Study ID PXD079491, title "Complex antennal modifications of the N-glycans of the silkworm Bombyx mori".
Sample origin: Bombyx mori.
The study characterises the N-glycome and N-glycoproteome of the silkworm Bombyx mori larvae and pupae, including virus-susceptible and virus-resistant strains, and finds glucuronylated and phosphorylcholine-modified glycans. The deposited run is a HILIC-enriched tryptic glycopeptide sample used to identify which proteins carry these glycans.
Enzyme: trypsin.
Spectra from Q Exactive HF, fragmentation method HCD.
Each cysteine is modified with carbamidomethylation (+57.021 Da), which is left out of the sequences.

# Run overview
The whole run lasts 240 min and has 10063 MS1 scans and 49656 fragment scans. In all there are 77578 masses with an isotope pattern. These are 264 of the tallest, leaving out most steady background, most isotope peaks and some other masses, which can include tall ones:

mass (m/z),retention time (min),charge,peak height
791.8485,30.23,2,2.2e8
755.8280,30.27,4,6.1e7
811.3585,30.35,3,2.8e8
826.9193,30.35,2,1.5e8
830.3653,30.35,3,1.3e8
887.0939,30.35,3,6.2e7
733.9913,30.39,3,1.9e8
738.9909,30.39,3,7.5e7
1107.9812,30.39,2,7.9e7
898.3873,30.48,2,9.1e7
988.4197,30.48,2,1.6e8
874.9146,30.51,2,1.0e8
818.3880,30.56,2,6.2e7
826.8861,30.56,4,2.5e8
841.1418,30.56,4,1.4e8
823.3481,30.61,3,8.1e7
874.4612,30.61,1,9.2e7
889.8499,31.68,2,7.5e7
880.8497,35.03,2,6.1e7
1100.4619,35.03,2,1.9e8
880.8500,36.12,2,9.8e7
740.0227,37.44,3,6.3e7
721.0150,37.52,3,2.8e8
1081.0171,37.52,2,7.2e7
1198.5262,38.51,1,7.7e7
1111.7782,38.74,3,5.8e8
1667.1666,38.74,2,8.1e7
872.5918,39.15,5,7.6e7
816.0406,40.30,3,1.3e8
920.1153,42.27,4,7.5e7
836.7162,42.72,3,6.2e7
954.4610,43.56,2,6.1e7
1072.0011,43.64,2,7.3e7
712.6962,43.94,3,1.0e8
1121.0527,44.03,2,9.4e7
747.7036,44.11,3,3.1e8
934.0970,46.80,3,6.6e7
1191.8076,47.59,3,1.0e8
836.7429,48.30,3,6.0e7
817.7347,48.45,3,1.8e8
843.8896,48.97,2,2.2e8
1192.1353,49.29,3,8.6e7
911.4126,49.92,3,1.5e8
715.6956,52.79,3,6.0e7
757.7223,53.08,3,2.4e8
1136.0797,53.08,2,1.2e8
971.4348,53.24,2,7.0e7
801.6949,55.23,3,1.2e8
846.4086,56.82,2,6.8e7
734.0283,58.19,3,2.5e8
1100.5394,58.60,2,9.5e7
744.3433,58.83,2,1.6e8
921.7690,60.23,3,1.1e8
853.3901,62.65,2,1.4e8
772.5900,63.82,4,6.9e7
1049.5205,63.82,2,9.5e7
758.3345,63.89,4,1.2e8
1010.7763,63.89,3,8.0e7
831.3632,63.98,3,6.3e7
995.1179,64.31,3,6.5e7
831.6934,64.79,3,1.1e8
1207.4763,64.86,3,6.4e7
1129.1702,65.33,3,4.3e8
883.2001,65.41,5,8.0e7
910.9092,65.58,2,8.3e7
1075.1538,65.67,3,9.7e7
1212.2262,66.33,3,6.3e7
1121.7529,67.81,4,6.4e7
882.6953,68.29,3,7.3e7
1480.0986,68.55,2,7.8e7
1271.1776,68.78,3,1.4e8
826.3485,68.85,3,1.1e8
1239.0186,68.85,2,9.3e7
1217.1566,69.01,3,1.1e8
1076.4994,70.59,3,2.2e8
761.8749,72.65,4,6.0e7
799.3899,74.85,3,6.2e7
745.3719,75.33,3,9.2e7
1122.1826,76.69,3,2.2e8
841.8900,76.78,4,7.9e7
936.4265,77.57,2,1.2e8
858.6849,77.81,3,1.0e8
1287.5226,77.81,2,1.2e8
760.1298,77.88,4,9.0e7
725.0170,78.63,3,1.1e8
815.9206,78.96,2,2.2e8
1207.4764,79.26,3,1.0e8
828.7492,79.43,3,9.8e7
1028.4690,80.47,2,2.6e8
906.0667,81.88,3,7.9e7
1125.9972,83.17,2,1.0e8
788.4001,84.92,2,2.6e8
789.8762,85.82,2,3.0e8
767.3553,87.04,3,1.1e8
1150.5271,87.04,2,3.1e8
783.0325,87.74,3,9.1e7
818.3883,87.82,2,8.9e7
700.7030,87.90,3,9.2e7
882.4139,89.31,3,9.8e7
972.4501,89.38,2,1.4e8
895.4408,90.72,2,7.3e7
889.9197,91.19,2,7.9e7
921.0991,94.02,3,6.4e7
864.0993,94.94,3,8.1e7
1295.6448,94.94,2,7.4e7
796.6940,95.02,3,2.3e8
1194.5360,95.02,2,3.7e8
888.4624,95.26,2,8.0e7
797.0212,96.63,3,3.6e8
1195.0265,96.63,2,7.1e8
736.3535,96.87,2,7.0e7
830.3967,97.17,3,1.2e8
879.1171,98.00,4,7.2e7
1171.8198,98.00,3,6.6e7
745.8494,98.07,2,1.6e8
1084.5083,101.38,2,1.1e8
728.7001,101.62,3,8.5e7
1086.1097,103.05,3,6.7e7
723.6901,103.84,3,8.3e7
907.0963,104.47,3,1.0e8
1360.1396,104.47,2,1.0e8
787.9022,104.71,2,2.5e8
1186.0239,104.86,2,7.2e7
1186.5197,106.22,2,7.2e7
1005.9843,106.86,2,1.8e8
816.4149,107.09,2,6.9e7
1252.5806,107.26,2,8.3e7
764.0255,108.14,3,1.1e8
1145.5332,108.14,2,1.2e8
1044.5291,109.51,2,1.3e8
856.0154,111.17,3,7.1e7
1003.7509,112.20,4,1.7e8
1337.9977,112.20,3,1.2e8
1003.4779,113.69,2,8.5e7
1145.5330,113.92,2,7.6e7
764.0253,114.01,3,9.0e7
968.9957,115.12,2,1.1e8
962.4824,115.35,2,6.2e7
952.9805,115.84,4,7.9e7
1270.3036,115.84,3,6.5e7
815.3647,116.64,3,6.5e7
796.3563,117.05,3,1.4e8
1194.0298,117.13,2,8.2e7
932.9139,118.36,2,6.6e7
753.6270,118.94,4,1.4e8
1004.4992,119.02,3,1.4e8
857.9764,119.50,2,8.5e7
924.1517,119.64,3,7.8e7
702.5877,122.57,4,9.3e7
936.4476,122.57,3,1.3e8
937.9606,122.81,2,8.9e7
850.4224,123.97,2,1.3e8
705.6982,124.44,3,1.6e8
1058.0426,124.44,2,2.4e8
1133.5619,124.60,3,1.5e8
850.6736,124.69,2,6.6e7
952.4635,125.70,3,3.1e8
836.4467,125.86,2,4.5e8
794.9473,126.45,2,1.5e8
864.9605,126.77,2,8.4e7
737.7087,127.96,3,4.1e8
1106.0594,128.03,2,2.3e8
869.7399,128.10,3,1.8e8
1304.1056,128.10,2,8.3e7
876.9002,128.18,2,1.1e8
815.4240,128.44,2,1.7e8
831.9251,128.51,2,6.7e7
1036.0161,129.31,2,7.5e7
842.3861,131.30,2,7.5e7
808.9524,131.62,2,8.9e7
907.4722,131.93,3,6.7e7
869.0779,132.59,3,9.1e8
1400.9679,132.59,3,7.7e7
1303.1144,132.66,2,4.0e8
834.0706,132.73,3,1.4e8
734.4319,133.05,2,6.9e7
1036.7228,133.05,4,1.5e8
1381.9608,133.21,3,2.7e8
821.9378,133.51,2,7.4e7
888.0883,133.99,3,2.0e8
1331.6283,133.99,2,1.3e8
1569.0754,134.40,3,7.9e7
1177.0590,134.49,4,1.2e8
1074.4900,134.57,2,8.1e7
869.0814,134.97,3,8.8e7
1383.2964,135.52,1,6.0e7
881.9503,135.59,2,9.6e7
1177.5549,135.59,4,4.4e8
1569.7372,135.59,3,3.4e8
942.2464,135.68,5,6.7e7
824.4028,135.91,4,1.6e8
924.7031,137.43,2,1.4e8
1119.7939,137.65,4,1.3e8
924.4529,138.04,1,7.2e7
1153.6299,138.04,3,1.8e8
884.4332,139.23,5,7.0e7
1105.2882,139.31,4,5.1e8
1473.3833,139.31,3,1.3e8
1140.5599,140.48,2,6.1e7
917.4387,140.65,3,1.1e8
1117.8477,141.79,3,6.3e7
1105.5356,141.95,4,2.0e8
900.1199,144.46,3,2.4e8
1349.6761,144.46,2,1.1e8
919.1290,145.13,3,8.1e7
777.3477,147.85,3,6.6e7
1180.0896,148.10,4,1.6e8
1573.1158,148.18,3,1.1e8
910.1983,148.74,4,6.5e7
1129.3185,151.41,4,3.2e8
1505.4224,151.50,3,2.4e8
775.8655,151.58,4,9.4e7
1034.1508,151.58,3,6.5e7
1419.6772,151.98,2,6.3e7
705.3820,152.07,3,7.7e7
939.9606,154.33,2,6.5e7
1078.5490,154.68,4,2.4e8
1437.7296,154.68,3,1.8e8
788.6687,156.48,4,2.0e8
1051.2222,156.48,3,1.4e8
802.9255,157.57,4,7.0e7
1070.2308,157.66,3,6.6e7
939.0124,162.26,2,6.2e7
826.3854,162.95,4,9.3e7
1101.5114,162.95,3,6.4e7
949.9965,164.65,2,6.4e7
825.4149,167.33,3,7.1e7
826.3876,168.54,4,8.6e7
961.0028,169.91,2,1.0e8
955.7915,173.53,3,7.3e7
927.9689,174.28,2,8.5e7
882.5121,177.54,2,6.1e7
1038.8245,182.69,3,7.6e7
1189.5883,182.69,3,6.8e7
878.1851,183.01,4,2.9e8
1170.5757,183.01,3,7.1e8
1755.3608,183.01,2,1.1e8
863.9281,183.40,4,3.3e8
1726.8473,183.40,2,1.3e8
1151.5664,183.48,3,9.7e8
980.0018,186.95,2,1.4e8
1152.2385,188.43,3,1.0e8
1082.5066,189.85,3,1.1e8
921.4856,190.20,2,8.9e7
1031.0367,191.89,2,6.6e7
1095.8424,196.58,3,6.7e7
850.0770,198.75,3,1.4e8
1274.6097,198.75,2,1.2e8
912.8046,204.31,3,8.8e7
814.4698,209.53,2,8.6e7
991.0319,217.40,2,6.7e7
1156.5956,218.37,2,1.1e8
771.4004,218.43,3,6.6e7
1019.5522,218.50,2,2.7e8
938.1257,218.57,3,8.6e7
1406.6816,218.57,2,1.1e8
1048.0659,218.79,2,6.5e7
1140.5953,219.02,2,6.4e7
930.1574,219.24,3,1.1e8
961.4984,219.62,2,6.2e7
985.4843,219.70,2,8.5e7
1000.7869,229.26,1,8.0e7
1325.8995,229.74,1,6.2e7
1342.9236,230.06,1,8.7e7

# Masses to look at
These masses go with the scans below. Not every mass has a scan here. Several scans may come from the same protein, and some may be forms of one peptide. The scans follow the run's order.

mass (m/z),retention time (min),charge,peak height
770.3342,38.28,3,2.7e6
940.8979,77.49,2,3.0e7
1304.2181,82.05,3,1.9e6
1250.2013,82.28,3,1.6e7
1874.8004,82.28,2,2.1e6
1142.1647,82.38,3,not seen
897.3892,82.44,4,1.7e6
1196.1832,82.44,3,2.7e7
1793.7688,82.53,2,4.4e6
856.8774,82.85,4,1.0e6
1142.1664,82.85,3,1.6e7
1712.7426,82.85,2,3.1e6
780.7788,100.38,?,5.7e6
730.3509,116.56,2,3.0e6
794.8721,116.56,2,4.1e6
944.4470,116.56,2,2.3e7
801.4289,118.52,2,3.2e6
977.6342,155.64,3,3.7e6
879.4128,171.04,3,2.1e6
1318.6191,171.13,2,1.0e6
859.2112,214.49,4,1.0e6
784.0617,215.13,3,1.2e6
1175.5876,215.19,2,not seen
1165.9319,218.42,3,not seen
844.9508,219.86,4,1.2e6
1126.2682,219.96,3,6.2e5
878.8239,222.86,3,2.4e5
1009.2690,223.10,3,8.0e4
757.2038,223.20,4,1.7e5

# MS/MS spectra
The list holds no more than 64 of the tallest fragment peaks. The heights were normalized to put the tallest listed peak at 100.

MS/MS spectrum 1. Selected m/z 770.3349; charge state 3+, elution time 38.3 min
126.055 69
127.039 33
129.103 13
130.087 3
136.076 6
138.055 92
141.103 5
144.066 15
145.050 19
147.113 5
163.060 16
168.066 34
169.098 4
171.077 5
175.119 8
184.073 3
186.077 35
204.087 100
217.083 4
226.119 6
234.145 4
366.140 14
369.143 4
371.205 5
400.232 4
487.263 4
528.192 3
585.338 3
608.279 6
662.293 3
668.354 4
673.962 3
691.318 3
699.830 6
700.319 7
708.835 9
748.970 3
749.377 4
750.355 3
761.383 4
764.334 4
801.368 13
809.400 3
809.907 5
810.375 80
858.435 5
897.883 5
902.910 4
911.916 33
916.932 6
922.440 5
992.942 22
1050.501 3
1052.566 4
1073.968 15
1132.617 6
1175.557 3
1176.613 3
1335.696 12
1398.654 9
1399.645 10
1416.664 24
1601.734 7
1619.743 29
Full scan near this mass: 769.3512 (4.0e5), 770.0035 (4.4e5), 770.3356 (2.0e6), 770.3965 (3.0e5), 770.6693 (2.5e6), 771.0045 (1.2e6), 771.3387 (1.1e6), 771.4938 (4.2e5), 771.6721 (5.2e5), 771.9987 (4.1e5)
Call: NSHSTQSNSQSTQSNSFSPQR
Assignment confidence: 80%
Next best: other (20%)
Protein: Uncharacterized protein (A0A8R2R075), if the peptide is right
Annotation: 175.119 is y1 | 184.073 is b2-H2O | 400.232 is y3 | 487.263 is y4 | 764.334 is parent-H2O^3 | 922.440 is y8 | 1050.501 is y9

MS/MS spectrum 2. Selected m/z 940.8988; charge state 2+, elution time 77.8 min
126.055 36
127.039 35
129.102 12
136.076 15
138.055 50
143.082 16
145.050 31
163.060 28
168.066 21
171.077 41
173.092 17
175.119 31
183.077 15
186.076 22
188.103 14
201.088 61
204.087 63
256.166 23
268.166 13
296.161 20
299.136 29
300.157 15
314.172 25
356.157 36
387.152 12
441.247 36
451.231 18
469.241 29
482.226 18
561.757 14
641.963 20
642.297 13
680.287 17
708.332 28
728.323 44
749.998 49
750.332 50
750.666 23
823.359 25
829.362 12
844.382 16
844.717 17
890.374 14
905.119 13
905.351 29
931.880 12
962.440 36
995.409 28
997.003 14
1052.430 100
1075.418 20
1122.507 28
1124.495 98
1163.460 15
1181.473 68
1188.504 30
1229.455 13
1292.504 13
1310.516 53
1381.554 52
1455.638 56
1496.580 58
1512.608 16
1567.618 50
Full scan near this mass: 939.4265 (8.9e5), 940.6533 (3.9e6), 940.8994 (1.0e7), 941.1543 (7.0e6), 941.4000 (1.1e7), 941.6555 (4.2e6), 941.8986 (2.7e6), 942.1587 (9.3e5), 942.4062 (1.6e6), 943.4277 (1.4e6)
Call: EAIADAEEGGDDQEFER
Assignment confidence: 99%
Protein: Gelsolin-like domain-containing protein (A0A8R1WEF7)
Annotation: 173.092 is a2 | 175.119 is y1 | 183.077 is b2-H2O | 201.088 is b2 | 256.166 is int. AIA | 296.161 is b3-H2O | 300.157 is int. IAD | 314.172 is b3 | 387.152 is int. ADAE | 451.231 is y3 | 482.226 is b5-H2O | 708.332 is y5 | 823.359 is y6 | 829.362 is b8 | 995.409 is y8 | 1052.430 is y9 | 1163.460 is y10-H2O | 1181.473 is y10 | 1292.504 is y11-H2O | 1310.516 is y11 | 1381.554 is y12 | 1496.580 is y13 | 1567.618 is y14

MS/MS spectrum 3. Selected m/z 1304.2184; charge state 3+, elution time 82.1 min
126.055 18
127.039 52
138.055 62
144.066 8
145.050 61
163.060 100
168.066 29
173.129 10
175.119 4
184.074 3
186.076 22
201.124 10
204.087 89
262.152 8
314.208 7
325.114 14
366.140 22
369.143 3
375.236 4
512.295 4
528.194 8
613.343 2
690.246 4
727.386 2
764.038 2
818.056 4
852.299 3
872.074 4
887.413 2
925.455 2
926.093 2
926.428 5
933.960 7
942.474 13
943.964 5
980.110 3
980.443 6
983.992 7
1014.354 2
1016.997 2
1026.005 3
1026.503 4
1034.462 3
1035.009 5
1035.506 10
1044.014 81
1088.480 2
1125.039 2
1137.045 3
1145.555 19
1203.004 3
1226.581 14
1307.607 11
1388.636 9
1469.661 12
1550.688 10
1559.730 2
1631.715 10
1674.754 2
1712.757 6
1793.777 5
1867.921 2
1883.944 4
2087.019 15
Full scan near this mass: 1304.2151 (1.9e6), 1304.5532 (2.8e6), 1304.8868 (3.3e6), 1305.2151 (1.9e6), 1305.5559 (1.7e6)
Call: TVIVDNNTWNNTHISR and an N-glycan of composition HexNAc2Hex10 (+2026.687 Da), position not fixed by the fragments
Assignment confidence: 90%
Protein: Dolichyl-diphosphooligosaccharide--protein glycosyltransferase subunit STT3A (101737095, A0A8R2AGQ2)
Annotation: 138.055 is oxonium HexNAc fragment | 144.066 is oxonium HexNAc fragment | 168.066 is oxonium HexNAc-2H2O | 173.129 is a2 | 175.119 is y1 | 186.076 is oxonium HexNAc-H2O | 201.124 is b2 | 204.087 is oxonium HexNAc | 262.152 is y2 | 314.208 is b3 | 366.140 is oxonium HexHexNAc | 375.236 is y3 | 512.295 is y4 | 528.194 is oxonium Hex2HexNAc | 613.343 is y5 | 727.386 is y6 | 764.038 is Y2^3 | 818.056 is Y3^3 | 872.074 is Y4^3 | 926.093 is Y5^3 | 926.428 is Y5^3 13C | 942.474 is Y0^2 | 1044.014 is Y1^2 | 1145.555 is Y2^2 | 1226.581 is Y3^2 | 1307.607 is Y4^2 | 1388.636 is Y5^2 | 1883.944 is Y0 | 2087.019 is Y1

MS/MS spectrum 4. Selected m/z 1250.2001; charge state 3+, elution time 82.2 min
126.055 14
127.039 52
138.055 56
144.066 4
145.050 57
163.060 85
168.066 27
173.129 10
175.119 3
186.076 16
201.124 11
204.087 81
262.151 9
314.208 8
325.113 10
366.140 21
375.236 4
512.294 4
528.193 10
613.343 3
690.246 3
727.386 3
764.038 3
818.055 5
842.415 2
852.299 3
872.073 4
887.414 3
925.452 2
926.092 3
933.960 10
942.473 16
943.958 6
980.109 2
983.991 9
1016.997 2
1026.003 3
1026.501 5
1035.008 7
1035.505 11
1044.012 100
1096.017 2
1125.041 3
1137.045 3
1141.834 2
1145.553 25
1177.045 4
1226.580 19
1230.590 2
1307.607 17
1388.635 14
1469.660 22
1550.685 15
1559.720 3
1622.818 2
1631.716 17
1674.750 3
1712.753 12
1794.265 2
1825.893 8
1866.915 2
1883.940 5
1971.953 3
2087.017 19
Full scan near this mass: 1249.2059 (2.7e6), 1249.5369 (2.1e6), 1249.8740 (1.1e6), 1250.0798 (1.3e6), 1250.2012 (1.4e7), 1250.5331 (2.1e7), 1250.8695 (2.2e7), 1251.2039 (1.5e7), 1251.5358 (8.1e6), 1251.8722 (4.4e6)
Call: TVIVDNNTWNNTHISR plus an N-glycan of composition HexNAc2Hex9 (+1864.634 Da), site not determined
Assignment confidence: 90%
Protein: Dolichyl-diphosphooligosaccharide--protein glycosyltransferase subunit STT3A (101737095, A0A8R2AGQ2)
Annotation: 138.055 is oxonium HexNAc fragment | 144.066 is oxonium HexNAc fragment | 168.066 is oxonium HexNAc-2H2O | 173.129 is a2 | 175.119 is y1 | 186.076 is oxonium HexNAc-H2O | 201.124 is b2 | 204.087 is oxonium HexNAc | 262.151 is y2 | 314.208 is b3 | 366.140 is oxonium HexHexNAc | 375.236 is y3 | 512.294 is y4 | 528.193 is oxonium Hex2HexNAc | 613.343 is y5 | 727.386 is y6 | 764.038 is Y2^3 | 818.055 is Y3^3 | 842.415 is y14^2 | 872.073 is Y4^3 | 926.092 is Y5^3 | 942.473 is Y0^2 | 1044.012 is Y1^2 | 1145.553 is Y2^2 | 1226.580 is Y3^2 | 1307.607 is Y4^2 | 1388.635 is Y5^2 | 1883.940 is Y0 | 2087.017 is Y1

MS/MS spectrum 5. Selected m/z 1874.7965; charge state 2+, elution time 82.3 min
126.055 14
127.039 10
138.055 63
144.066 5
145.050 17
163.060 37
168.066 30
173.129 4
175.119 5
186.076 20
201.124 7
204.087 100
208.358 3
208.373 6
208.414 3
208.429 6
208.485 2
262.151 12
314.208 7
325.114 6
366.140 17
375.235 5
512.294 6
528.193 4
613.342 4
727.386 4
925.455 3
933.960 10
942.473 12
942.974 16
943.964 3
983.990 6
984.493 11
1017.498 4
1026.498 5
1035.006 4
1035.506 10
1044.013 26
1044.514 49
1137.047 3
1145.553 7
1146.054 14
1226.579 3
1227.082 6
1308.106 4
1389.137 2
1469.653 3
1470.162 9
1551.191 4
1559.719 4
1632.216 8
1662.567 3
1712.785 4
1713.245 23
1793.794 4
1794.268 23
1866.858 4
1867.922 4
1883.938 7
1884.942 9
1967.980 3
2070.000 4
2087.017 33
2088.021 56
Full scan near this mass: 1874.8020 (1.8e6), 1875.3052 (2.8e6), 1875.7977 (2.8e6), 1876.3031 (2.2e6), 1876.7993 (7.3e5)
Call: TVIVDNNTWNNTHISR with an N-glycan of composition HexNAc2Hex9 (+1864.634 Da); the site is not settled
Assignment confidence: 90%
Protein: Dolichyl-diphosphooligosaccharide--protein glycosyltransferase subunit STT3A (101737095, A0A8R2AGQ2)
Annotation: 138.055 is oxonium HexNAc fragment | 144.066 is oxonium HexNAc fragment | 168.066 is oxonium HexNAc-2H2O | 173.129 is a2 | 175.119 is y1 | 186.076 is oxonium HexNAc-H2O | 201.124 is b2 | 204.087 is oxonium HexNAc | 262.151 is y2 | 314.208 is b3 | 366.140 is oxonium HexHexNAc | 375.235 is y3 | 512.294 is y4 | 528.193 is oxonium Hex2HexNAc | 613.342 is y5 | 727.386 is y6 | 942.473 is Y0^2 | 942.974 is Y0^2 13C | 1026.498 is b9-NH3 | 1044.013 is Y1^2 | 1044.514 is Y1^2 13C | 1145.553 is Y2^2 | 1146.054 is Y2^2 13C | 1226.579 is Y3^2 | 1227.082 is Y3^2 13C | 1883.938 is Y0 | 1884.942 is Y0 13C | 2087.017 is Y1 | 2088.021 is Y1 13C

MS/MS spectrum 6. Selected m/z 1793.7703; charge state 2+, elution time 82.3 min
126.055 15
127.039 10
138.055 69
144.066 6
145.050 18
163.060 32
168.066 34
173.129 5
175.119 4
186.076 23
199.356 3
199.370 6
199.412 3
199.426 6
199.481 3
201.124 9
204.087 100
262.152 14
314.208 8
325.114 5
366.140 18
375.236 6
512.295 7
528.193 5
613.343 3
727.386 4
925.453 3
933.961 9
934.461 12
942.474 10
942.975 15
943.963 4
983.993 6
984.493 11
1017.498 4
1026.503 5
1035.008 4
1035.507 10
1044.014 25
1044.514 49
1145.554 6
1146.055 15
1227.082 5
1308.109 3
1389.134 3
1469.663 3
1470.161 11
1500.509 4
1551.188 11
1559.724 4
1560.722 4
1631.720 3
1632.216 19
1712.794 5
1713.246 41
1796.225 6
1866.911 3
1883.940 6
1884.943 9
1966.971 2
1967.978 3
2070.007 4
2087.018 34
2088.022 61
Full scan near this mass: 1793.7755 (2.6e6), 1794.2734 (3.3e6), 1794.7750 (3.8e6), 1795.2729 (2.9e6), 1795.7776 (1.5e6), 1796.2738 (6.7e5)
Call: TVIVDNNTWNNTHISR with an N-glycan of composition HexNAc2Hex8 (+1702.581 Da) (unlocalised)
Assignment confidence: 90%
Protein: Dolichyl-diphosphooligosaccharide--protein glycosyltransferase subunit STT3A (101737095, A0A8R2AGQ2)
Annotation: 138.055 is oxonium HexNAc fragment | 144.066 is oxonium HexNAc fragment | 168.066 is oxonium HexNAc-2H2O | 173.129 is a2 | 175.119 is y1 | 186.076 is oxonium HexNAc-H2O | 201.124 is b2 | 204.087 is oxonium HexNAc | 262.152 is y2 | 314.208 is b3 | 366.140 is oxonium HexHexNAc | 375.236 is y3 | 512.295 is y4 | 528.193 is oxonium Hex2HexNAc | 613.343 is y5 | 727.386 is y6 | 942.474 is Y0^2 | 942.975 is Y0^2 13C | 1044.014 is Y1^2 | 1044.514 is Y1^2 13C | 1145.554 is Y2^2 | 1146.055 is Y2^2 13C | 1883.940 is Y0 | 1884.943 is Y0 13C | 2087.018 is Y1 | 2088.022 is Y1 13C

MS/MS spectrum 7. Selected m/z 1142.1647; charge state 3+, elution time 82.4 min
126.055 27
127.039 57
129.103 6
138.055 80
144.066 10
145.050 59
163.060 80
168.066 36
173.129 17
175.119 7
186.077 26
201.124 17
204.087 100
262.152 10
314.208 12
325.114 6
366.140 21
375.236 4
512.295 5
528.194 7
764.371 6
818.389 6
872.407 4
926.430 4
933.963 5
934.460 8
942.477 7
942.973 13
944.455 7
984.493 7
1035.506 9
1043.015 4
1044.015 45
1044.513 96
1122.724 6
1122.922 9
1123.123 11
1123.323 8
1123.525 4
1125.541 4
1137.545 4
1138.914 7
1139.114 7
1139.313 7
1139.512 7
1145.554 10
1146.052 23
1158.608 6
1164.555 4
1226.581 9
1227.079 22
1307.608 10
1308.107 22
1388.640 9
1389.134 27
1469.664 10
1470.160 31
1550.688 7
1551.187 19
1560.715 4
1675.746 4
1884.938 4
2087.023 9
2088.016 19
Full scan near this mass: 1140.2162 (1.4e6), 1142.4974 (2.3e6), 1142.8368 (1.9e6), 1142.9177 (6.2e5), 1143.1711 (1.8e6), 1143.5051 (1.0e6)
Call: TVIVDNNTWNNTHISR and an N-glycan of composition HexNAc2Hex7 (+1540.529 Da), position not fixed by the fragments
Assignment confidence: 90%
Protein: Dolichyl-diphosphooligosaccharide--protein glycosyltransferase subunit STT3A (101737095, A0A8R2AGQ2)
Annotation: 138.055 is oxonium HexNAc fragment | 144.066 is oxonium HexNAc fragment | 168.066 is oxonium HexNAc-2H2O | 173.129 is a2 | 175.119 is y1 | 186.077 is oxonium HexNAc-H2O | 201.124 is b2 | 204.087 is oxonium HexNAc | 262.152 is y2 | 314.208 is b3 | 366.140 is oxonium HexHexNAc | 375.236 is y3 | 512.295 is y4 | 528.194 is oxonium Hex2HexNAc | 942.477 is Y0^2 | 942.973 is Y0^2 13C | 1044.015 is Y1^2 | 1044.513 is Y1^2 13C | 1145.554 is Y2^2 | 1146.052 is Y2^2 13C | 1226.581 is Y3^2 | 1227.079 is Y3^2 13C | 1307.608 is Y4^2 | 1308.107 is Y4^2 13C | 1388.640 is Y5^2 | 1389.134 is Y5^2 13C | 2087.023 is Y1 | 2088.016 is Y1 13C

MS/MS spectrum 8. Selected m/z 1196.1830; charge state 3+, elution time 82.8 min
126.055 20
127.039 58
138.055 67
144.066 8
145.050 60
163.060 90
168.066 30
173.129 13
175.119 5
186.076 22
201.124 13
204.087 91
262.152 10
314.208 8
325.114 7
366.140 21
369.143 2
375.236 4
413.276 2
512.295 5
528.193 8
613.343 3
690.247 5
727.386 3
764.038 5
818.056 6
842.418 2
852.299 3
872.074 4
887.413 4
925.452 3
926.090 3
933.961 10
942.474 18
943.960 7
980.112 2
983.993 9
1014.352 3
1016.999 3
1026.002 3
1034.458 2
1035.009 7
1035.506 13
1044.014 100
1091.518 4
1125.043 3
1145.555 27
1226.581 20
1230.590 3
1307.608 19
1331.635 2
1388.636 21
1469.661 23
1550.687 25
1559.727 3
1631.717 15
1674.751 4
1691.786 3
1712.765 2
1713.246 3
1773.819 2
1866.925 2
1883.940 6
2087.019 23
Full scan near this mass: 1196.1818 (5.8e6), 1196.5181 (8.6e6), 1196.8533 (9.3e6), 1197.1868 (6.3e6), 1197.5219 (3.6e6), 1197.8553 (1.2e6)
Call: TVIVDNNTWNNTHISR with an N-glycan of composition HexNAc2Hex8 (+1702.581 Da); the site is not settled
Assignment confidence: 90%
Protein: Dolichyl-diphosphooligosaccharide--protein glycosyltransferase subunit STT3A (101737095, A0A8R2AGQ2)
Annotation: 138.055 is oxonium HexNAc fragment | 144.066 is oxonium HexNAc fragment | 168.066 is oxonium HexNAc-2H2O | 173.129 is a2 | 175.119 is y1 | 186.076 is oxonium HexNAc-H2O | 201.124 is b2 | 204.087 is oxonium HexNAc | 262.152 is y2 | 314.208 is b3 | 366.140 is oxonium HexHexNAc | 375.236 is y3 | 413.276 is b4 | 512.295 is y4 | 528.193 is oxonium Hex2HexNAc | 613.343 is y5 | 727.386 is y6 | 764.038 is Y2^3 | 818.056 is Y3^3 | 842.418 is y14^2 | 872.074 is Y4^3 | 926.090 is Y5^3 | 942.474 is Y0^2 | 1044.014 is Y1^2 | 1145.555 is Y2^2 | 1226.581 is Y3^2 | 1307.608 is Y4^2 | 1388.636 is Y5^2 | 1883.940 is Y0 | 2087.019 is Y1

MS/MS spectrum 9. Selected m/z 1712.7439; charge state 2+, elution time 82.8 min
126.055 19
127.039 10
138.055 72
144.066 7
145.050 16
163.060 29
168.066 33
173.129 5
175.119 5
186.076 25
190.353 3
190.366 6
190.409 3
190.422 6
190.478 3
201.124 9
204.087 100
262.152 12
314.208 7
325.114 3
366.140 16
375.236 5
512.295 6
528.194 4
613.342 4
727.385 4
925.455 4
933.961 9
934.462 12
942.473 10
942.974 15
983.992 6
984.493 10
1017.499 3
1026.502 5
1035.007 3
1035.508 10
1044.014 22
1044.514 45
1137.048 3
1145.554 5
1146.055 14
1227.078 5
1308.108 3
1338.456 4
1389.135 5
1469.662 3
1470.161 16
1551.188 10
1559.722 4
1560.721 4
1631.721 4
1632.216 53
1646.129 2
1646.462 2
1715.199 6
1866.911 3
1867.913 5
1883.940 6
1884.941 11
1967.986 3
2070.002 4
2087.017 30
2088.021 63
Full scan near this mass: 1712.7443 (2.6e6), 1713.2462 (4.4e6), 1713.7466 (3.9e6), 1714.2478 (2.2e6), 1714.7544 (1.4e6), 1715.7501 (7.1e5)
Call: TVIVDNNTWNNTHISR and an N-glycan of composition HexNAc2Hex7 (+1540.529 Da), position not fixed by the fragments
Assignment confidence: 90%
Protein: Dolichyl-diphosphooligosaccharide--protein glycosyltransferase subunit STT3A (101737095, A0A8R2AGQ2)
Annotation: 138.055 is oxonium HexNAc fragment | 144.066 is oxonium HexNAc fragment | 168.066 is oxonium HexNAc-2H2O | 173.129 is a2 | 175.119 is y1 | 186.076 is oxonium HexNAc-H2O | 201.124 is b2 | 204.087 is oxonium HexNAc | 262.152 is y2 | 314.208 is b3 | 366.140 is oxonium HexHexNAc | 375.236 is y3 | 512.295 is y4 | 528.194 is oxonium Hex2HexNAc | 613.342 is y5 | 727.385 is y6 | 942.473 is Y0^2 | 942.974 is Y0^2 13C | 1044.014 is Y1^2 | 1044.514 is Y1^2 13C | 1145.554 is Y2^2 | 1883.940 is Y0 | 1884.941 is Y0 13C | 2087.017 is Y1 | 2088.021 is Y1 13C

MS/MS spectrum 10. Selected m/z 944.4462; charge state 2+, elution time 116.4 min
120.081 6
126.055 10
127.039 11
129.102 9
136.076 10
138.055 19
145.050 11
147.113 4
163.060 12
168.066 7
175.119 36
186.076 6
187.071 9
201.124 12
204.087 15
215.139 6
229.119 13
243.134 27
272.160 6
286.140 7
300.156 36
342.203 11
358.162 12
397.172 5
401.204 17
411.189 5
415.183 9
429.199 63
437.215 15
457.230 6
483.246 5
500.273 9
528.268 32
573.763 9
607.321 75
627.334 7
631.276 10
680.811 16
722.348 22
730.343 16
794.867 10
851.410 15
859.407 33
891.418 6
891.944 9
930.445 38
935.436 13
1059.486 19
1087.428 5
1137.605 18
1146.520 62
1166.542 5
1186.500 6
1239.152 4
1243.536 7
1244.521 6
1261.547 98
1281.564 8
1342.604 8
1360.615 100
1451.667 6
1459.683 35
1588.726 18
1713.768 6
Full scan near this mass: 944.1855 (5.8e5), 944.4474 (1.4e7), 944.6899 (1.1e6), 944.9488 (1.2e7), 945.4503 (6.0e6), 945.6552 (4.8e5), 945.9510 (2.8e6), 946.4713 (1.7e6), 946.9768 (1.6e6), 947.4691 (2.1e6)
Call: ADIEVVDSEAHDGIFDR
Assignment confidence: 99%
Protein: Gelsolin-like domain-containing protein (A0A8R1WEF7)
Annotation: 120.081 is F immonium | 175.119 is y1 | 187.071 is b2 | 201.124 is int. DI-CO | 215.139 is int. IE-CO | 229.119 is int. DI | 243.134 is int. IE | 272.160 is a3 | 286.140 is int. DGI | 300.156 is b3 | 342.203 is int. IEV | 358.162 is int. DIE | 401.204 is a4 | 411.189 is b4-H2O | 429.199 is b4 | 437.215 is y3 | 457.230 is int. DIEV | 500.273 is a5 | 528.268 is b5 | 573.763 is y10^2 | 607.321 is y5 | 627.334 is b6 | 631.276 is y11^2 | 680.811 is y12^2 | 722.348 is y6 | 730.343 is y13^2 | 794.867 is y14^2 | 851.410 is y15^2 | 859.407 is y7 | 930.445 is y8 | 935.436 is parent-H2O^2 | 1059.486 is y9 | 1146.520 is y10 | 1166.542 is b11 | 1243.536 is y11-H2O | 1244.521 is y11-NH3 | 1261.547 is y11 | 1281.564 is b12 | 1342.604 is y12-H2O | 1360.615 is y12 | 1451.667 is b14 | 1459.683 is y13 | 1588.726 is y14 | 1713.768 is b16

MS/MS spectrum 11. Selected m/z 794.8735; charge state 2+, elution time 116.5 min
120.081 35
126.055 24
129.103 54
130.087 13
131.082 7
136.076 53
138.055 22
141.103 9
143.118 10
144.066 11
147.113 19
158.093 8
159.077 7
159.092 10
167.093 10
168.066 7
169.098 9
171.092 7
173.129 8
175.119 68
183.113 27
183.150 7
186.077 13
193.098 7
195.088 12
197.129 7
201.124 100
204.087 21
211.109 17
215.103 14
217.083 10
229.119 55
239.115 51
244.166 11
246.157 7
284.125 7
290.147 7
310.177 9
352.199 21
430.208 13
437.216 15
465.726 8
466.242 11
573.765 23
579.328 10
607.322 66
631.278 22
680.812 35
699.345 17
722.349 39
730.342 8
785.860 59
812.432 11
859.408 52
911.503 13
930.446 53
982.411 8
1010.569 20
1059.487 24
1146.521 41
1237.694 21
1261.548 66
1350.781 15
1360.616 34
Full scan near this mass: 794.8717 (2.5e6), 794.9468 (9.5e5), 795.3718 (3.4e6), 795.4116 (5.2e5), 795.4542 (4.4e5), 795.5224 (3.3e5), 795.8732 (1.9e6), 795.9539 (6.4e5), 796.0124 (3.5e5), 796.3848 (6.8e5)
Against scan 10, this peptide measures about 299.15 Da lighter. The two peak together, so the shorter may have broken off the longer in the ion source. Recurring here: scan 10's y9, y10, y10^2, y11, y11^2, y12, y12^2 and y13^2. Shifted by that mass: that scan's b5 to 229.119 (b2 here), b12 to 982.411 (b9 here).
Call: EVVDSEAHDGIFDR
Assignment confidence: 99%
Protein: Gelsolin-like domain-containing protein (A0A8R1WEF7)
Annotation: 120.081 is F immonium | 158.093 is y1-NH3 | 175.119 is y1 | 201.124 is a2 | 211.109 is b2-H2O | 215.103 is int. VD | 217.083 is int. SE | 229.119 is b2 | 290.147 is y2 | 310.177 is b3-H2O | 430.208 is y7^2 | 437.216 is y3 | 465.726 is y8^2 | 573.765 is y10^2 | 607.322 is y5 | 631.278 is y11^2 | 680.812 is y12^2 | 722.349 is y6 | 730.342 is y13^2 | 785.860 is parent-H2O^2 | 859.408 is y7 | 930.446 is y8 | 982.411 is b9 | 1059.487 is y9 | 1146.521 is y10 | 1261.548 is y11 | 1360.616 is y12

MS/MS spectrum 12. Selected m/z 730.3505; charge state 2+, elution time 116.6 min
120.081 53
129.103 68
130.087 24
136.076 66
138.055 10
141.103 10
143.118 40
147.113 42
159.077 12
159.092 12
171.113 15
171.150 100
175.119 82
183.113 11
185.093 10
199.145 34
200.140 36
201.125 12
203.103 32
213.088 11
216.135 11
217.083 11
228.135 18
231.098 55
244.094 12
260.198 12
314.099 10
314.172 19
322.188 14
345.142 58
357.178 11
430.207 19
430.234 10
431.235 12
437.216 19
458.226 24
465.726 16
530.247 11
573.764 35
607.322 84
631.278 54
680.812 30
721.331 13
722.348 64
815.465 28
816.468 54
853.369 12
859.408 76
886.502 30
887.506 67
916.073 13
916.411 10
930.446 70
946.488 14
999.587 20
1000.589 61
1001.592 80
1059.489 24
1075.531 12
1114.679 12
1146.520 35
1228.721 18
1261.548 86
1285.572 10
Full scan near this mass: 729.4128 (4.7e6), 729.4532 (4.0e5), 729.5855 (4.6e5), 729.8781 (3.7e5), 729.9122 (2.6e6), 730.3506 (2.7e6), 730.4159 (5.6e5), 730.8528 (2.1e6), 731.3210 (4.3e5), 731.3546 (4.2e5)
Relative to scan 11, this peptide measures about 129.05 Da lighter. The two peak together, so the shorter may have broken off the longer in the ion source. Shared peaks include scan 11's y8, y8^2, y9, y10, y10^2, y11, y11^2 and y12^2. Moved by the same mass: that scan's b9 to 853.369 (b8 here).
Call: VVDSEAHDGIFDR
Assignment confidence: 99%
Protein: Gelsolin-like domain-containing protein (A0A8R1WEF7)
Annotation: 120.081 is F immonium | 143.118 is int. GI-CO | 171.113 is int. GI | 171.150 is a2 | 175.119 is y1 | 199.145 is b2 | 217.083 is int. SE | 314.172 is b3 | 430.207 is y7^2 | 437.216 is y3 | 465.726 is y8^2 | 530.247 is b5 | 573.764 is y10^2 | 607.322 is y5 | 631.278 is y11^2 | 680.812 is y12^2 | 722.348 is y6 | 853.369 is b8 | 859.408 is y7 | 930.446 is y8 | 1059.489 is y9 | 1146.520 is y10 | 1261.548 is y11 | 1285.572 is b12

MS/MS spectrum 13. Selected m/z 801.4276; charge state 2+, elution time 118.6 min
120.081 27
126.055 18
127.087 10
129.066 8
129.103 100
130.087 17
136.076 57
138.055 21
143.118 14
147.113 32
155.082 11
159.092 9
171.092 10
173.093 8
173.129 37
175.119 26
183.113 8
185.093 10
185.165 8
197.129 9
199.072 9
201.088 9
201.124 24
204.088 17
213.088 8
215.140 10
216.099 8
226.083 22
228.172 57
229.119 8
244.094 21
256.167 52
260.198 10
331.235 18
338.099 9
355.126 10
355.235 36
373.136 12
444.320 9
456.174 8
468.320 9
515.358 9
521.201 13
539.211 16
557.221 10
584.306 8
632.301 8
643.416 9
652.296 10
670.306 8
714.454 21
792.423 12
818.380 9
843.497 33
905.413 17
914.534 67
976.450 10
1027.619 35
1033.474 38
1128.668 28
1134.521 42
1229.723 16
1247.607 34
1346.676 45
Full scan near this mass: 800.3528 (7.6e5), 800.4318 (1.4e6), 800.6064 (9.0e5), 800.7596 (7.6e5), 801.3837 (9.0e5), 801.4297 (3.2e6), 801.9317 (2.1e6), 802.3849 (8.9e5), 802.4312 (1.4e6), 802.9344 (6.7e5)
Call: ENETTLAEAQALAIK
Assignment confidence: 99%
Protein: Proteasome subunit alpha type (A0A8R2M533)
Annotation: 129.103 is y1-H2O | 130.087 is y1-NH3 | 147.113 is y1 | 216.099 is a2 | 226.083 is b2-H2O | 244.094 is b2 | 256.167 is int. ALA | 260.198 is y2 | 331.235 is y3 | 355.126 is b3-H2O | 373.136 is b3 | 444.320 is y4 | 456.174 is b4-H2O | 515.358 is y5 | 557.221 is b5-H2O | 643.416 is y6 | 670.306 is b6-H2O | 714.454 is y7 | 792.423 is parent-H2O^2 | 843.497 is y8 | 914.534 is y9 | 1027.619 is y10 | 1128.668 is y11 | 1229.723 is y12

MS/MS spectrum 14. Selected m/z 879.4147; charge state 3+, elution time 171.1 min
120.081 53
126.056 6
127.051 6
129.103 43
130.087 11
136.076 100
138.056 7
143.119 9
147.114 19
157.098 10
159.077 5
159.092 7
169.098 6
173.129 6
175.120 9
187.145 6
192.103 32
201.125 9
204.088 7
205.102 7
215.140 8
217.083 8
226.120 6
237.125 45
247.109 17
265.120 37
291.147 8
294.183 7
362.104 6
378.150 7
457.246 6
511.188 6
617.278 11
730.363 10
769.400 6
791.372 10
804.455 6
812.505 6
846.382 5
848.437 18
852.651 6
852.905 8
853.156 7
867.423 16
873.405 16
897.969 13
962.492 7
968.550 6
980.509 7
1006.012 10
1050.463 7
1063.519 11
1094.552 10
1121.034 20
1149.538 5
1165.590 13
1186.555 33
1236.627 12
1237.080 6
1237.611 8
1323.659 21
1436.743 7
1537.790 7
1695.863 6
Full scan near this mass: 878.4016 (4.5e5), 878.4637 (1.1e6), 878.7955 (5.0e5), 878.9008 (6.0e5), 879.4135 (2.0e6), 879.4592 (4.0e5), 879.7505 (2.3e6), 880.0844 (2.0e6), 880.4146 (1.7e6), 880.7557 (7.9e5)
Call: YTMDDSEVSATLSAANLHLCYFK
Assignment confidence: 99%
Protein: Uncharacterized protein (101746245, A0A8R2AL55)
Annotation: 120.081 is F immonium | 129.103 is y1-H2O | 130.087 is y1-NH3 | 136.076 is Y immonium | 147.114 is y1 | 159.077 is int. SA | 173.129 is int. LS-CO | 187.145 is int. TL-CO | 201.125 is int. LS | 215.140 is int. TL | 217.083 is int. SE | 237.125 is a2 | 247.109 is b2-H2O | 265.120 is b2 | 294.183 is y2 | 362.104 is int. MDD | 378.150 is b3-H2O | 457.246 is y3 | 511.188 is b4 | 617.278 is y4 | 730.363 is y5 | 769.400 is y13^2 | 791.372 is y21^3 | 848.437 is y15^2 | 867.423 is y6 | 873.405 is parent-H2O^3 | 897.969 is y16^2 | 962.492 is y17^2 | 980.509 is y7 | 1006.012 is y18^2 | 1063.519 is y19^2 | 1094.552 is y8 | 1121.034 is y20^2 | 1165.590 is y9 | 1186.555 is y21^2 | 1236.627 is y10 | 1237.080 is y22^2 | 1323.659 is y11 | 1436.743 is y12 | 1537.790 is y13 | 1695.863 is y15

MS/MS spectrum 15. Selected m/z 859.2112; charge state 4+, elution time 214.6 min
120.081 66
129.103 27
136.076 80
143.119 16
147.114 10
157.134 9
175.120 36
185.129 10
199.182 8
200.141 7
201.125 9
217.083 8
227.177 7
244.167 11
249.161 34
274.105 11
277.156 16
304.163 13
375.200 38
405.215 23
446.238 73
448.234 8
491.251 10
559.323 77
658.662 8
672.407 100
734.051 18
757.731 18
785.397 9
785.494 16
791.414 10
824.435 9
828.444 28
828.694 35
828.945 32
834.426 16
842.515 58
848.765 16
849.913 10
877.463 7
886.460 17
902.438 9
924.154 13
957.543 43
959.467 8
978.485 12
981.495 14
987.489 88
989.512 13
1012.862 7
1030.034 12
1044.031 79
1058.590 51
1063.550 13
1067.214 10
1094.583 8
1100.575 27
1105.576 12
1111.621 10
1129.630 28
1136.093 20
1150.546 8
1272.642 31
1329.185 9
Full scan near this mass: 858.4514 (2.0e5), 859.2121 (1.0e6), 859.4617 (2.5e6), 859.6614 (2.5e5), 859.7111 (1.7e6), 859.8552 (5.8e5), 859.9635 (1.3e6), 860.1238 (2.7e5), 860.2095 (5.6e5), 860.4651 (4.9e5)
Call: no confident match

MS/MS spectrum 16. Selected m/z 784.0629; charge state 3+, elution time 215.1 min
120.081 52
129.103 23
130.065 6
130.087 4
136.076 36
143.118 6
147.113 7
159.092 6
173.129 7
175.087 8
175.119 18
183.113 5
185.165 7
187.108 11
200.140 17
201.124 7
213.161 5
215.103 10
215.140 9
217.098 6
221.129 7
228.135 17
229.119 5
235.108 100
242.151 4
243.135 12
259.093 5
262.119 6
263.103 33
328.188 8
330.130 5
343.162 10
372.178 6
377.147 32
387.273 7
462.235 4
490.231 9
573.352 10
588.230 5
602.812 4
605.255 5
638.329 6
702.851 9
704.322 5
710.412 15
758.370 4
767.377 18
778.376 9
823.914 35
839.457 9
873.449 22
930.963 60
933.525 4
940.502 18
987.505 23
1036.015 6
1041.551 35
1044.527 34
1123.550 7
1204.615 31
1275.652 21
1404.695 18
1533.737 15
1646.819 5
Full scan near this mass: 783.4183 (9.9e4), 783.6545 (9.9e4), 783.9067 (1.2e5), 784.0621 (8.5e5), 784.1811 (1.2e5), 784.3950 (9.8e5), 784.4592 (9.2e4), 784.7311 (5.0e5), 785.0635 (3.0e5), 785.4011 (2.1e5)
Call: DFNLDVLEEAYTTEHWLVR
Assignment confidence: 99%
Protein: Dolichyl-diphosphooligosaccharide--protein glycosyltransferase subunit STT3A (101737095, A0A8R2AGQ2)
Annotation: 120.081 is F immonium | 136.076 is Y immonium | 159.092 is W immonium | 175.119 is y1 | 185.165 is int. VL-CO | 187.108 is int. DV-CO | 200.140 is int. NL-CO | 201.124 is int. LD-CO | 213.161 is int. VL | 215.103 is int. DV | 215.140 is int. LE-CO | 228.135 is int. NL | 229.119 is int. LD | 235.108 is a2 | 243.135 is int. LE | 259.093 is int. EE | 262.119 is int. FN | 263.103 is b2 | 328.188 is int. LDV | 330.130 is int. EEA | 343.162 is int. NLD | 372.178 is int. LEE | 377.147 is b3 | 387.273 is y3 | 462.235 is a4 | 490.231 is b4 | 573.352 is y4 | 588.230 is b5-NH3 | 602.812 is y9^2 | 605.255 is b5 | 638.329 is y10^2 | 702.851 is y11^2 | 704.322 is b6 | 710.412 is y5 | 758.370 is y12-H2O^2 | 767.377 is y12^2 | 778.376 is parent-NH3^3 | 823.914 is y13^2 | 839.457 is y6 | 873.449 is y14^2 | 930.963 is y15^2 | 940.502 is y7 | 987.505 is y16^2 | 1036.015 is y17-NH3^2 | 1041.551 is y8 | 1044.527 is y17^2 | 1204.615 is y9 | 1275.652 is y10 | 1404.695 is y11 | 1533.737 is y12 | 1646.819 is y13

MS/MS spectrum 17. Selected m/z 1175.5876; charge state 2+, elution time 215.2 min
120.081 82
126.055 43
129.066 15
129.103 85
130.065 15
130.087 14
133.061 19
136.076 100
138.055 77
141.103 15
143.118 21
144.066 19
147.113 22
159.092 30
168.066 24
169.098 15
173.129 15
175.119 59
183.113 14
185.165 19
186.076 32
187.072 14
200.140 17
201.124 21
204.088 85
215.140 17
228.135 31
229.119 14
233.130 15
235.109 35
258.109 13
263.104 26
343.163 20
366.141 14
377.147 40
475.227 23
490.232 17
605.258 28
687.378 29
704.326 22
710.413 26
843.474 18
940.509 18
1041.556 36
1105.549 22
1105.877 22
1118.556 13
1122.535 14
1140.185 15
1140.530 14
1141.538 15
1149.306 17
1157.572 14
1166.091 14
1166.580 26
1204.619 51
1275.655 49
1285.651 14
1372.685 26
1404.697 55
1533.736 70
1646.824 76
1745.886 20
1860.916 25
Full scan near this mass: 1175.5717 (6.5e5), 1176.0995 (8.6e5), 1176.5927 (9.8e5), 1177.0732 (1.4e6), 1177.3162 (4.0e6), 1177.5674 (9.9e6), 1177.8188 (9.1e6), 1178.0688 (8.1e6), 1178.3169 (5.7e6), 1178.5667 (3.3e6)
Same neutral mass as scan 16, in a different charge state and at about the same time. The peaks in common include that scan's y5, y7, y8, y9, y10, y11, y12 and y13.
Call: DFNLDVLEEAYTTEHWLVR
Assignment confidence: 99%
Protein: Dolichyl-diphosphooligosaccharide--protein glycosyltransferase subunit STT3A (101737095, A0A8R2AGQ2)
Annotation: 120.081 is F immonium | 136.076 is Y immonium | 159.092 is W immonium | 175.119 is y1 | 200.140 is int. NL-CO | 201.124 is int. LD-CO | 228.135 is int. NL | 229.119 is int. LD | 235.109 is a2 | 263.104 is b2 | 343.163 is int. NLD | 377.147 is b3 | 490.232 is b4 | 605.258 is b5 | 704.326 is b6 | 710.413 is y5 | 940.509 is y7 | 1041.556 is y8 | 1166.580 is parent-H2O^2 | 1204.619 is y9 | 1275.655 is y10 | 1404.697 is y11 | 1533.736 is y12 | 1646.824 is y13 | 1745.886 is y14 | 1860.916 is y15

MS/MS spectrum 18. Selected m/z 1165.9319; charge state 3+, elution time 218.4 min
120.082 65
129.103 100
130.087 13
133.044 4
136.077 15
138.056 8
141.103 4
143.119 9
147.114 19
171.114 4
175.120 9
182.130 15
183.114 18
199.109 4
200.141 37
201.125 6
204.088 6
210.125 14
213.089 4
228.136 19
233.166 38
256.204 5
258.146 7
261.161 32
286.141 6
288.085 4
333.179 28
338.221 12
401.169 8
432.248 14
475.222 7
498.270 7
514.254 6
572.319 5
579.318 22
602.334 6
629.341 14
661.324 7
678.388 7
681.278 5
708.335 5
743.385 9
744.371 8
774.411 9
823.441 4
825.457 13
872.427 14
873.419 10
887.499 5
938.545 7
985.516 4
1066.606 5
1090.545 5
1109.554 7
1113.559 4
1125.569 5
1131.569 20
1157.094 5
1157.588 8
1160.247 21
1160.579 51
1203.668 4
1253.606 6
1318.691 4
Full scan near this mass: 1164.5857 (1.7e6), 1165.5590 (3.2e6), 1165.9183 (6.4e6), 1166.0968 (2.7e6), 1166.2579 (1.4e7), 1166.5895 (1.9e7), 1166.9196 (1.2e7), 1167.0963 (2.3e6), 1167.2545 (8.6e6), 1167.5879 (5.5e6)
Call: QVKPTFESLNNGDCFILDVDHQIFVFVGEK
Assignment confidence: 90%
Protein: Gelsolin-like domain-containing protein (A0A8R1WEF7)
Annotation: 120.082 is F immonium | 129.103 is y1-H2O | 130.087 is y1-NH3 | 133.044 is C(cam) immonium | 147.114 is y1 | 200.141 is a2 | 210.125 is b2-H2O | 228.136 is b2 | 258.146 is y2-H2O | 286.141 is int. VGE | 333.179 is y3 | 338.221 is b3-H2O | 432.248 is y4 | 475.222 is int. PTFE | 579.318 is y5 | 602.334 is y10^2 | 678.388 is y6 | 823.441 is y14^2 | 825.457 is y7 | 938.545 is y8 | 1066.606 is y9 | 1160.247 is parent-NH3^3 | 1160.579 is parent-NH3^3 13C | 1203.668 is y10 | 1318.691 is y11

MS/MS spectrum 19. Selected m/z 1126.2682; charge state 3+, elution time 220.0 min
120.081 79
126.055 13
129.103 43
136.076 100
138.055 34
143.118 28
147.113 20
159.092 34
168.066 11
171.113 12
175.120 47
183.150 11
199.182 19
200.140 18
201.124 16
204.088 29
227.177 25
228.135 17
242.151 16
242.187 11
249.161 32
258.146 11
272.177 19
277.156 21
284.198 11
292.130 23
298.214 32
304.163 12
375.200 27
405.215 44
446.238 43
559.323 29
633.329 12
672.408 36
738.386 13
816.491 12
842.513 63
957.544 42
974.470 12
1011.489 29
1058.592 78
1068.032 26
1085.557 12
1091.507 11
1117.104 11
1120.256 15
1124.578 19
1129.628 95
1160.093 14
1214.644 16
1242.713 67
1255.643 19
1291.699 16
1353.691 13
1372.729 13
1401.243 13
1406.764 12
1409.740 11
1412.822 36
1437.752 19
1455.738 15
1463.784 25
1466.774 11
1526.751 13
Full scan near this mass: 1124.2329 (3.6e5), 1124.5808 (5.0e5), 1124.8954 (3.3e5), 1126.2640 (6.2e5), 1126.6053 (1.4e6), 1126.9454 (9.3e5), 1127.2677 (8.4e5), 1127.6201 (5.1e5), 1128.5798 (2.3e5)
Call: LYQVEYAMEAISHAGTSLGILATDGILLAAER
Assignment confidence: 99%
Protein: Proteasome subunit alpha type (A0A8R2M533)
Annotation: 136.076 is Y immonium | 143.118 is int. LG-CO | 171.113 is int. LG | 175.120 is y1 | 199.182 is int. IL-CO | 200.140 is int. QV-CO | 201.124 is int. IS | 227.177 is int. IL | 228.135 is int. QV | 249.161 is a2 | 258.146 is int. SLG | 277.156 is b2 | 284.198 is int. LGI | 292.130 is int. YQ | 298.214 is int. ILA | 304.163 is y2 | 375.200 is y3 | 405.215 is b3 | 446.238 is y4 | 559.323 is y5 | 633.329 is b5 | 672.408 is y6 | 842.513 is y8 | 957.544 is y9 | 974.470 is b18-NH3^2 | 1011.489 is b19^2 | 1058.592 is y10 | 1068.032 is b20^2 | 1120.256 is parent-H2O^3 | 1124.578 is b21^2 | 1129.628 is y11 | 1160.093 is b22^2 | 1242.713 is y12 | 1372.729 is y27^2 | 1409.740 is b27^2 | 1412.822 is y14

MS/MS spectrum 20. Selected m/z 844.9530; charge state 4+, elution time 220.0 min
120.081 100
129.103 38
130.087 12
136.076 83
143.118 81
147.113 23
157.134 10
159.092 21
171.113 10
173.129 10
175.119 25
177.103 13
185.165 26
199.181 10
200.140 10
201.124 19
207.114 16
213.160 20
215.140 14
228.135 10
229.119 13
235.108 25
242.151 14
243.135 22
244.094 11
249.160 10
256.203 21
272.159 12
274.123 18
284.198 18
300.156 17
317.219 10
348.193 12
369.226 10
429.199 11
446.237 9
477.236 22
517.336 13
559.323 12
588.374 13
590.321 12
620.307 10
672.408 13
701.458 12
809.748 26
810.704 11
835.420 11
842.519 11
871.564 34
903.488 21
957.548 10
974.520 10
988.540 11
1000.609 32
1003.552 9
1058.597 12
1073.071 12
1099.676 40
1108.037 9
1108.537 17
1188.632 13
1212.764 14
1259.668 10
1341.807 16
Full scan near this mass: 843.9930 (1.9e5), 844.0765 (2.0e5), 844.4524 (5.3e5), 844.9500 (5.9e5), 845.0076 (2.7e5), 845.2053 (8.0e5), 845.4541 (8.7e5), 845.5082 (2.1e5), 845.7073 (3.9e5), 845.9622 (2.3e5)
The same neutral mass as scan 19, in a different charge state and at about the same time. Shared peaks include scan 19's y1, y4, y5, y6, y8, y9 and y10.
Call: LYQVEYAMEAISHAGTSLGILATDGILLAAER
Assignment confidence: 60%
Next best: other (40%)
Protein: Proteasome subunit alpha type (A0A8R2M533), if the peptide is right
Annotation: 136.076 is Y immonium | 175.119 is y1 | 249.160 is a2 | 446.237 is y4 | 559.323 is y5 | 672.408 is y6 | 842.519 is y8 | 957.548 is y9 | 1058.597 is y10

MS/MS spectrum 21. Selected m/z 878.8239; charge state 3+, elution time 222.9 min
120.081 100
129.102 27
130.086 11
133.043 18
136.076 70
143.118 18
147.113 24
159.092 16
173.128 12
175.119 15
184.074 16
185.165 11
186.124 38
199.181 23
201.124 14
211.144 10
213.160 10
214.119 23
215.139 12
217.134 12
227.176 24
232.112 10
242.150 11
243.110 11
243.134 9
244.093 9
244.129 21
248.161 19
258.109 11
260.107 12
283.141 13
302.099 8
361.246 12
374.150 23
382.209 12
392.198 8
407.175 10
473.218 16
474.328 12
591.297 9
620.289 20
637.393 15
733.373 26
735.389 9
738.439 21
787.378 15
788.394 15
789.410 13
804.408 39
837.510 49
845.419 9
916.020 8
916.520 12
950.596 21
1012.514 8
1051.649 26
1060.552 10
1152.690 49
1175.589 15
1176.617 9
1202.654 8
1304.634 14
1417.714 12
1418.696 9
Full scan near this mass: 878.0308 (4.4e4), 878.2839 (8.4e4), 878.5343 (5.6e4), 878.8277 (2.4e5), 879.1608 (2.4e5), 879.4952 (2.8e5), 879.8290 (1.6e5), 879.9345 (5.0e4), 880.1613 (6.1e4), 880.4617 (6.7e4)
Call: NVCVFLAPFFSSLTTIVTYLLTK
Assignment confidence: 99%
Protein: Dolichyl-diphosphooligosaccharide--protein glycosyltransferase subunit STT3A (101737095, A0A8R2AGQ2)
Annotation: 120.081 is F immonium | 129.102 is y1-H2O | 130.086 is y1-NH3 | 133.043 is C(cam) immonium | 136.076 is Y immonium | 147.113 is y1 | 173.128 is int. SL-CO | 185.165 is int. IV-CO | 186.124 is a2 | 199.181 is int. LL-CO | 201.124 is int. SL | 213.160 is int. IV | 214.119 is b2 | 215.139 is int. LT | 227.176 is int. LL | 232.112 is int. VC-CO | 248.161 is y2 | 260.107 is int. VC | 361.246 is y3 | 374.150 is b3 | 392.198 is int. PFF | 407.175 is int. CVF | 473.218 is b4 | 474.328 is y4 | 620.289 is b5 | 637.393 is y5 | 733.373 is b6 | 738.439 is y6 | 787.378 is b7-NH3 | 804.408 is b7 | 837.510 is y7 | 916.020 is y16^2 | 916.520 is y16^2 13C | 950.596 is y8 | 1051.649 is y9 | 1152.690 is y10 | 1202.654 is y21-NH3^2

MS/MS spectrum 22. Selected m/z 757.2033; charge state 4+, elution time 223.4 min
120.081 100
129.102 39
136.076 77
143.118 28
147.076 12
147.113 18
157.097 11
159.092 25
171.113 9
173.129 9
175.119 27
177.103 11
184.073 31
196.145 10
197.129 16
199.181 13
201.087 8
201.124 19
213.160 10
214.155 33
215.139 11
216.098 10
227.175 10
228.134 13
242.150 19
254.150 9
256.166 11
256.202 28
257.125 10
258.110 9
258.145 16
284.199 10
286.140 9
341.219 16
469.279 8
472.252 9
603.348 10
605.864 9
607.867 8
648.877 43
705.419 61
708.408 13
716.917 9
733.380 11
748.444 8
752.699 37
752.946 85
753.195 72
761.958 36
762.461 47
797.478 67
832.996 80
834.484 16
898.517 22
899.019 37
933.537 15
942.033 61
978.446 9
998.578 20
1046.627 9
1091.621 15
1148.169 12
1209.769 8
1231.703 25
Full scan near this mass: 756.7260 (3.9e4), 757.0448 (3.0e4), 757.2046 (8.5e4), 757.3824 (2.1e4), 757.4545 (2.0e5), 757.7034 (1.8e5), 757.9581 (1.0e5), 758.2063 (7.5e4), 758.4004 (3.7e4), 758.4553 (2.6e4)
Call: QLTFIKLSVLSMAAILSFATRLFSVLR
Assignment confidence: 99%
Protein: Dolichyl-diphosphooligosaccharide--protein glycosyltransferase subunit STT3A (101737095, A0A8R2AGQ2)
Annotation: 120.081 is F immonium | 173.129 is int. LS-CO | 175.119 is y1 | 197.129 is int. LT-H2O | 199.181 is int. IL-CO | 201.124 is int. LS | 213.160 is int. VL | 214.155 is a2 | 215.139 is int. LT | 227.175 is int. IL | 242.150 is b2 | 256.166 is int. AAI | 472.252 is b4-H2O | 603.348 is b5 | 648.877 is y11^2 | 705.419 is y12^2 | 708.408 is b13-NH3^2 | 716.917 is b13^2 | 752.699 is parent-H2O^4 | 752.946 is parent-NH3^4 | 753.195 is parent-NH3^4 13C | 761.958 is y13^2 | 762.461 is y13^2 13C | 797.478 is y14^2 | 832.996 is y15^2 | 898.517 is y16^2 | 899.019 is y16^2 13C | 942.033 is y17^2 | 998.578 is y18^2 | 1091.621 is y20^2 | 1148.169 is y21^2

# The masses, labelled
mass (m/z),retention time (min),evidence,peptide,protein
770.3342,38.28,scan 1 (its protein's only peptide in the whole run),NSHSTQSNSQSTQSNSFSPQR (uncertain),"Uncharacterized protein (A0A8R2R075), if the peptide is right (rests on one peptide)"
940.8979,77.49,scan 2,EAIADAEEGGDDQEFER,Gelsolin-like domain-containing protein (A0A8R1WEF7)
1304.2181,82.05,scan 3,TVIVDNNTWNNTHISR with an N-glycan of composition HexNAc2Hex10 (+2026.687 Da) (unlocalised),Dolichyl-diphosphooligosaccharide--protein glycosyltransferase subunit STT3A (A0A8R2AGQ2)
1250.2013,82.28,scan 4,"TVIVDNNTWNNTHISR and an N-glycan of composition HexNAc2Hex9 (+1864.634 Da), position not fixed by the fragments",Dolichyl-diphosphooligosaccharide--protein glycosyltransferase subunit STT3A (A0A8R2AGQ2)
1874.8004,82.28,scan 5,TVIVDNNTWNNTHISR with an N-glycan of composition HexNAc2Hex9 (+1864.634 Da); the site is not settled,Dolichyl-diphosphooligosaccharide--protein glycosyltransferase subunit STT3A (A0A8R2AGQ2)
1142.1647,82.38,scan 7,TVIVDNNTWNNTHISR with an N-glycan of composition HexNAc2Hex7 (+1540.529 Da); the site is not settled,Dolichyl-diphosphooligosaccharide--protein glycosyltransferase subunit STT3A (A0A8R2AGQ2)
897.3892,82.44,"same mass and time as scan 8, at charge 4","TVIVDNNTWNNTHISR, carrying an N-glycan of composition HexNAc2Hex8 (+1702.581 Da) at an undetermined site",Dolichyl-diphosphooligosaccharide--protein glycosyltransferase subunit STT3A (A0A8R2AGQ2)
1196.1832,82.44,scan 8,TVIVDNNTWNNTHISR with an N-glycan of composition HexNAc2Hex8 (+1702.581 Da) (unlocalised),Dolichyl-diphosphooligosaccharide--protein glycosyltransferase subunit STT3A (A0A8R2AGQ2)
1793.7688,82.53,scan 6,TVIVDNNTWNNTHISR + an N-glycan of composition HexNAc2Hex8 (+1702.581 Da) (site open),Dolichyl-diphosphooligosaccharide--protein glycosyltransferase subunit STT3A (A0A8R2AGQ2)
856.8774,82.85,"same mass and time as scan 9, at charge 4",TVIVDNNTWNNTHISR with an N-glycan of composition HexNAc2Hex7 (+1540.529 Da) (unlocalised),Dolichyl-diphosphooligosaccharide--protein glycosyltransferase subunit STT3A (A0A8R2AGQ2)
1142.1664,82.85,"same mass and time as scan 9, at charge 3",TVIVDNNTWNNTHISR with an N-glycan of composition HexNAc2Hex7 (+1540.529 Da); the site is not settled,Dolichyl-diphosphooligosaccharide--protein glycosyltransferase subunit STT3A (A0A8R2AGQ2)
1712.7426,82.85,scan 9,TVIVDNNTWNNTHISR with an N-glycan of composition HexNAc2Hex7 (+1540.529 Da); the site is not settled,Dolichyl-diphosphooligosaccharide--protein glycosyltransferase subunit STT3A (A0A8R2AGQ2)
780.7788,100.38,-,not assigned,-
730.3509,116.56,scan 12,VVDSEAHDGIFDR,Gelsolin-like domain-containing protein (A0A8R1WEF7)
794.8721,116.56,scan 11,EVVDSEAHDGIFDR,Gelsolin-like domain-containing protein (A0A8R1WEF7)
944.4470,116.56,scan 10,ADIEVVDSEAHDGIFDR,Gelsolin-like domain-containing protein (A0A8R1WEF7)
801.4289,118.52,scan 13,ENETTLAEAQALAIK,Proteasome subunit alpha type (A0A8R2M533)
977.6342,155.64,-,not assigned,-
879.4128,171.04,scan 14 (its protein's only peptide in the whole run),YTMDDSEVSATLSAANLHLCYFK,Uncharacterized protein (A0A8R2AL55) (rests on one peptide)
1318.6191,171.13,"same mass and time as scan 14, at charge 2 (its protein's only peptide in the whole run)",YTMDDSEVSATLSAANLHLCYFK,Uncharacterized protein (A0A8R2AL55) (rests on one peptide)
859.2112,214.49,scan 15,not assigned,-
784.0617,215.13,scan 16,DFNLDVLEEAYTTEHWLVR,Dolichyl-diphosphooligosaccharide--protein glycosyltransferase subunit STT3A (A0A8R2AGQ2)
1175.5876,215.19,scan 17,DFNLDVLEEAYTTEHWLVR,Dolichyl-diphosphooligosaccharide--protein glycosyltransferase subunit STT3A (A0A8R2AGQ2)
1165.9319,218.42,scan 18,QVKPTFESLNNGDCFILDVDHQIFVFVGEK,Gelsolin-like domain-containing protein (A0A8R1WEF7)
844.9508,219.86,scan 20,LYQVEYAMEAISHAGTSLGILATDGILLAAER (uncertain),"Proteasome subunit alpha type (A0A8R2M533), if the peptide is right"
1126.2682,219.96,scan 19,LYQVEYAMEAISHAGTSLGILATDGILLAAER,Proteasome subunit alpha type (A0A8R2M533)
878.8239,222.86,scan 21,NVCVFLAPFFSSLTTIVTYLLTK,Dolichyl-diphosphooligosaccharide--protein glycosyltransferase subunit STT3A (A0A8R2AGQ2)
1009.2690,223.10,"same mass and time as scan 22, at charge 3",QLTFIKLSVLSMAAILSFATRLFSVLR,Dolichyl-diphosphooligosaccharide--protein glycosyltransferase subunit STT3A (A0A8R2AGQ2)
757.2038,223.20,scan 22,QLTFIKLSVLSMAAILSFATRLFSVLR,Dolichyl-diphosphooligosaccharide--protein glycosyltransferase subunit STT3A (A0A8R2AGQ2)

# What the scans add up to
- Scans 2, 10, 11, 12 and 18: 5 peptides of Gelsolin-like domain-containing protein (A0A8R1WEF7). These scans cover residues 151-180, 205-221 and 232-248 of its 351 residues.
- Scans 3, 4, 5, 6, 7, 8, 9, 16, 17, 21 and 22: 4 peptides of Dolichyl-diphosphooligosaccharide--protein glycosyltransferase subunit STT3A (101737095, A0A8R2AGQ2). These scans cover residues 19-45, 119-141, 544-559 and 677-695 of its 707 residues.
- Scans 13 and 19: 2 peptides of Proteasome subunit alpha type (A0A8R2M533). These scans cover residues 18-49 and 181-195 of its 257 residues. Scan 20 may belong here too.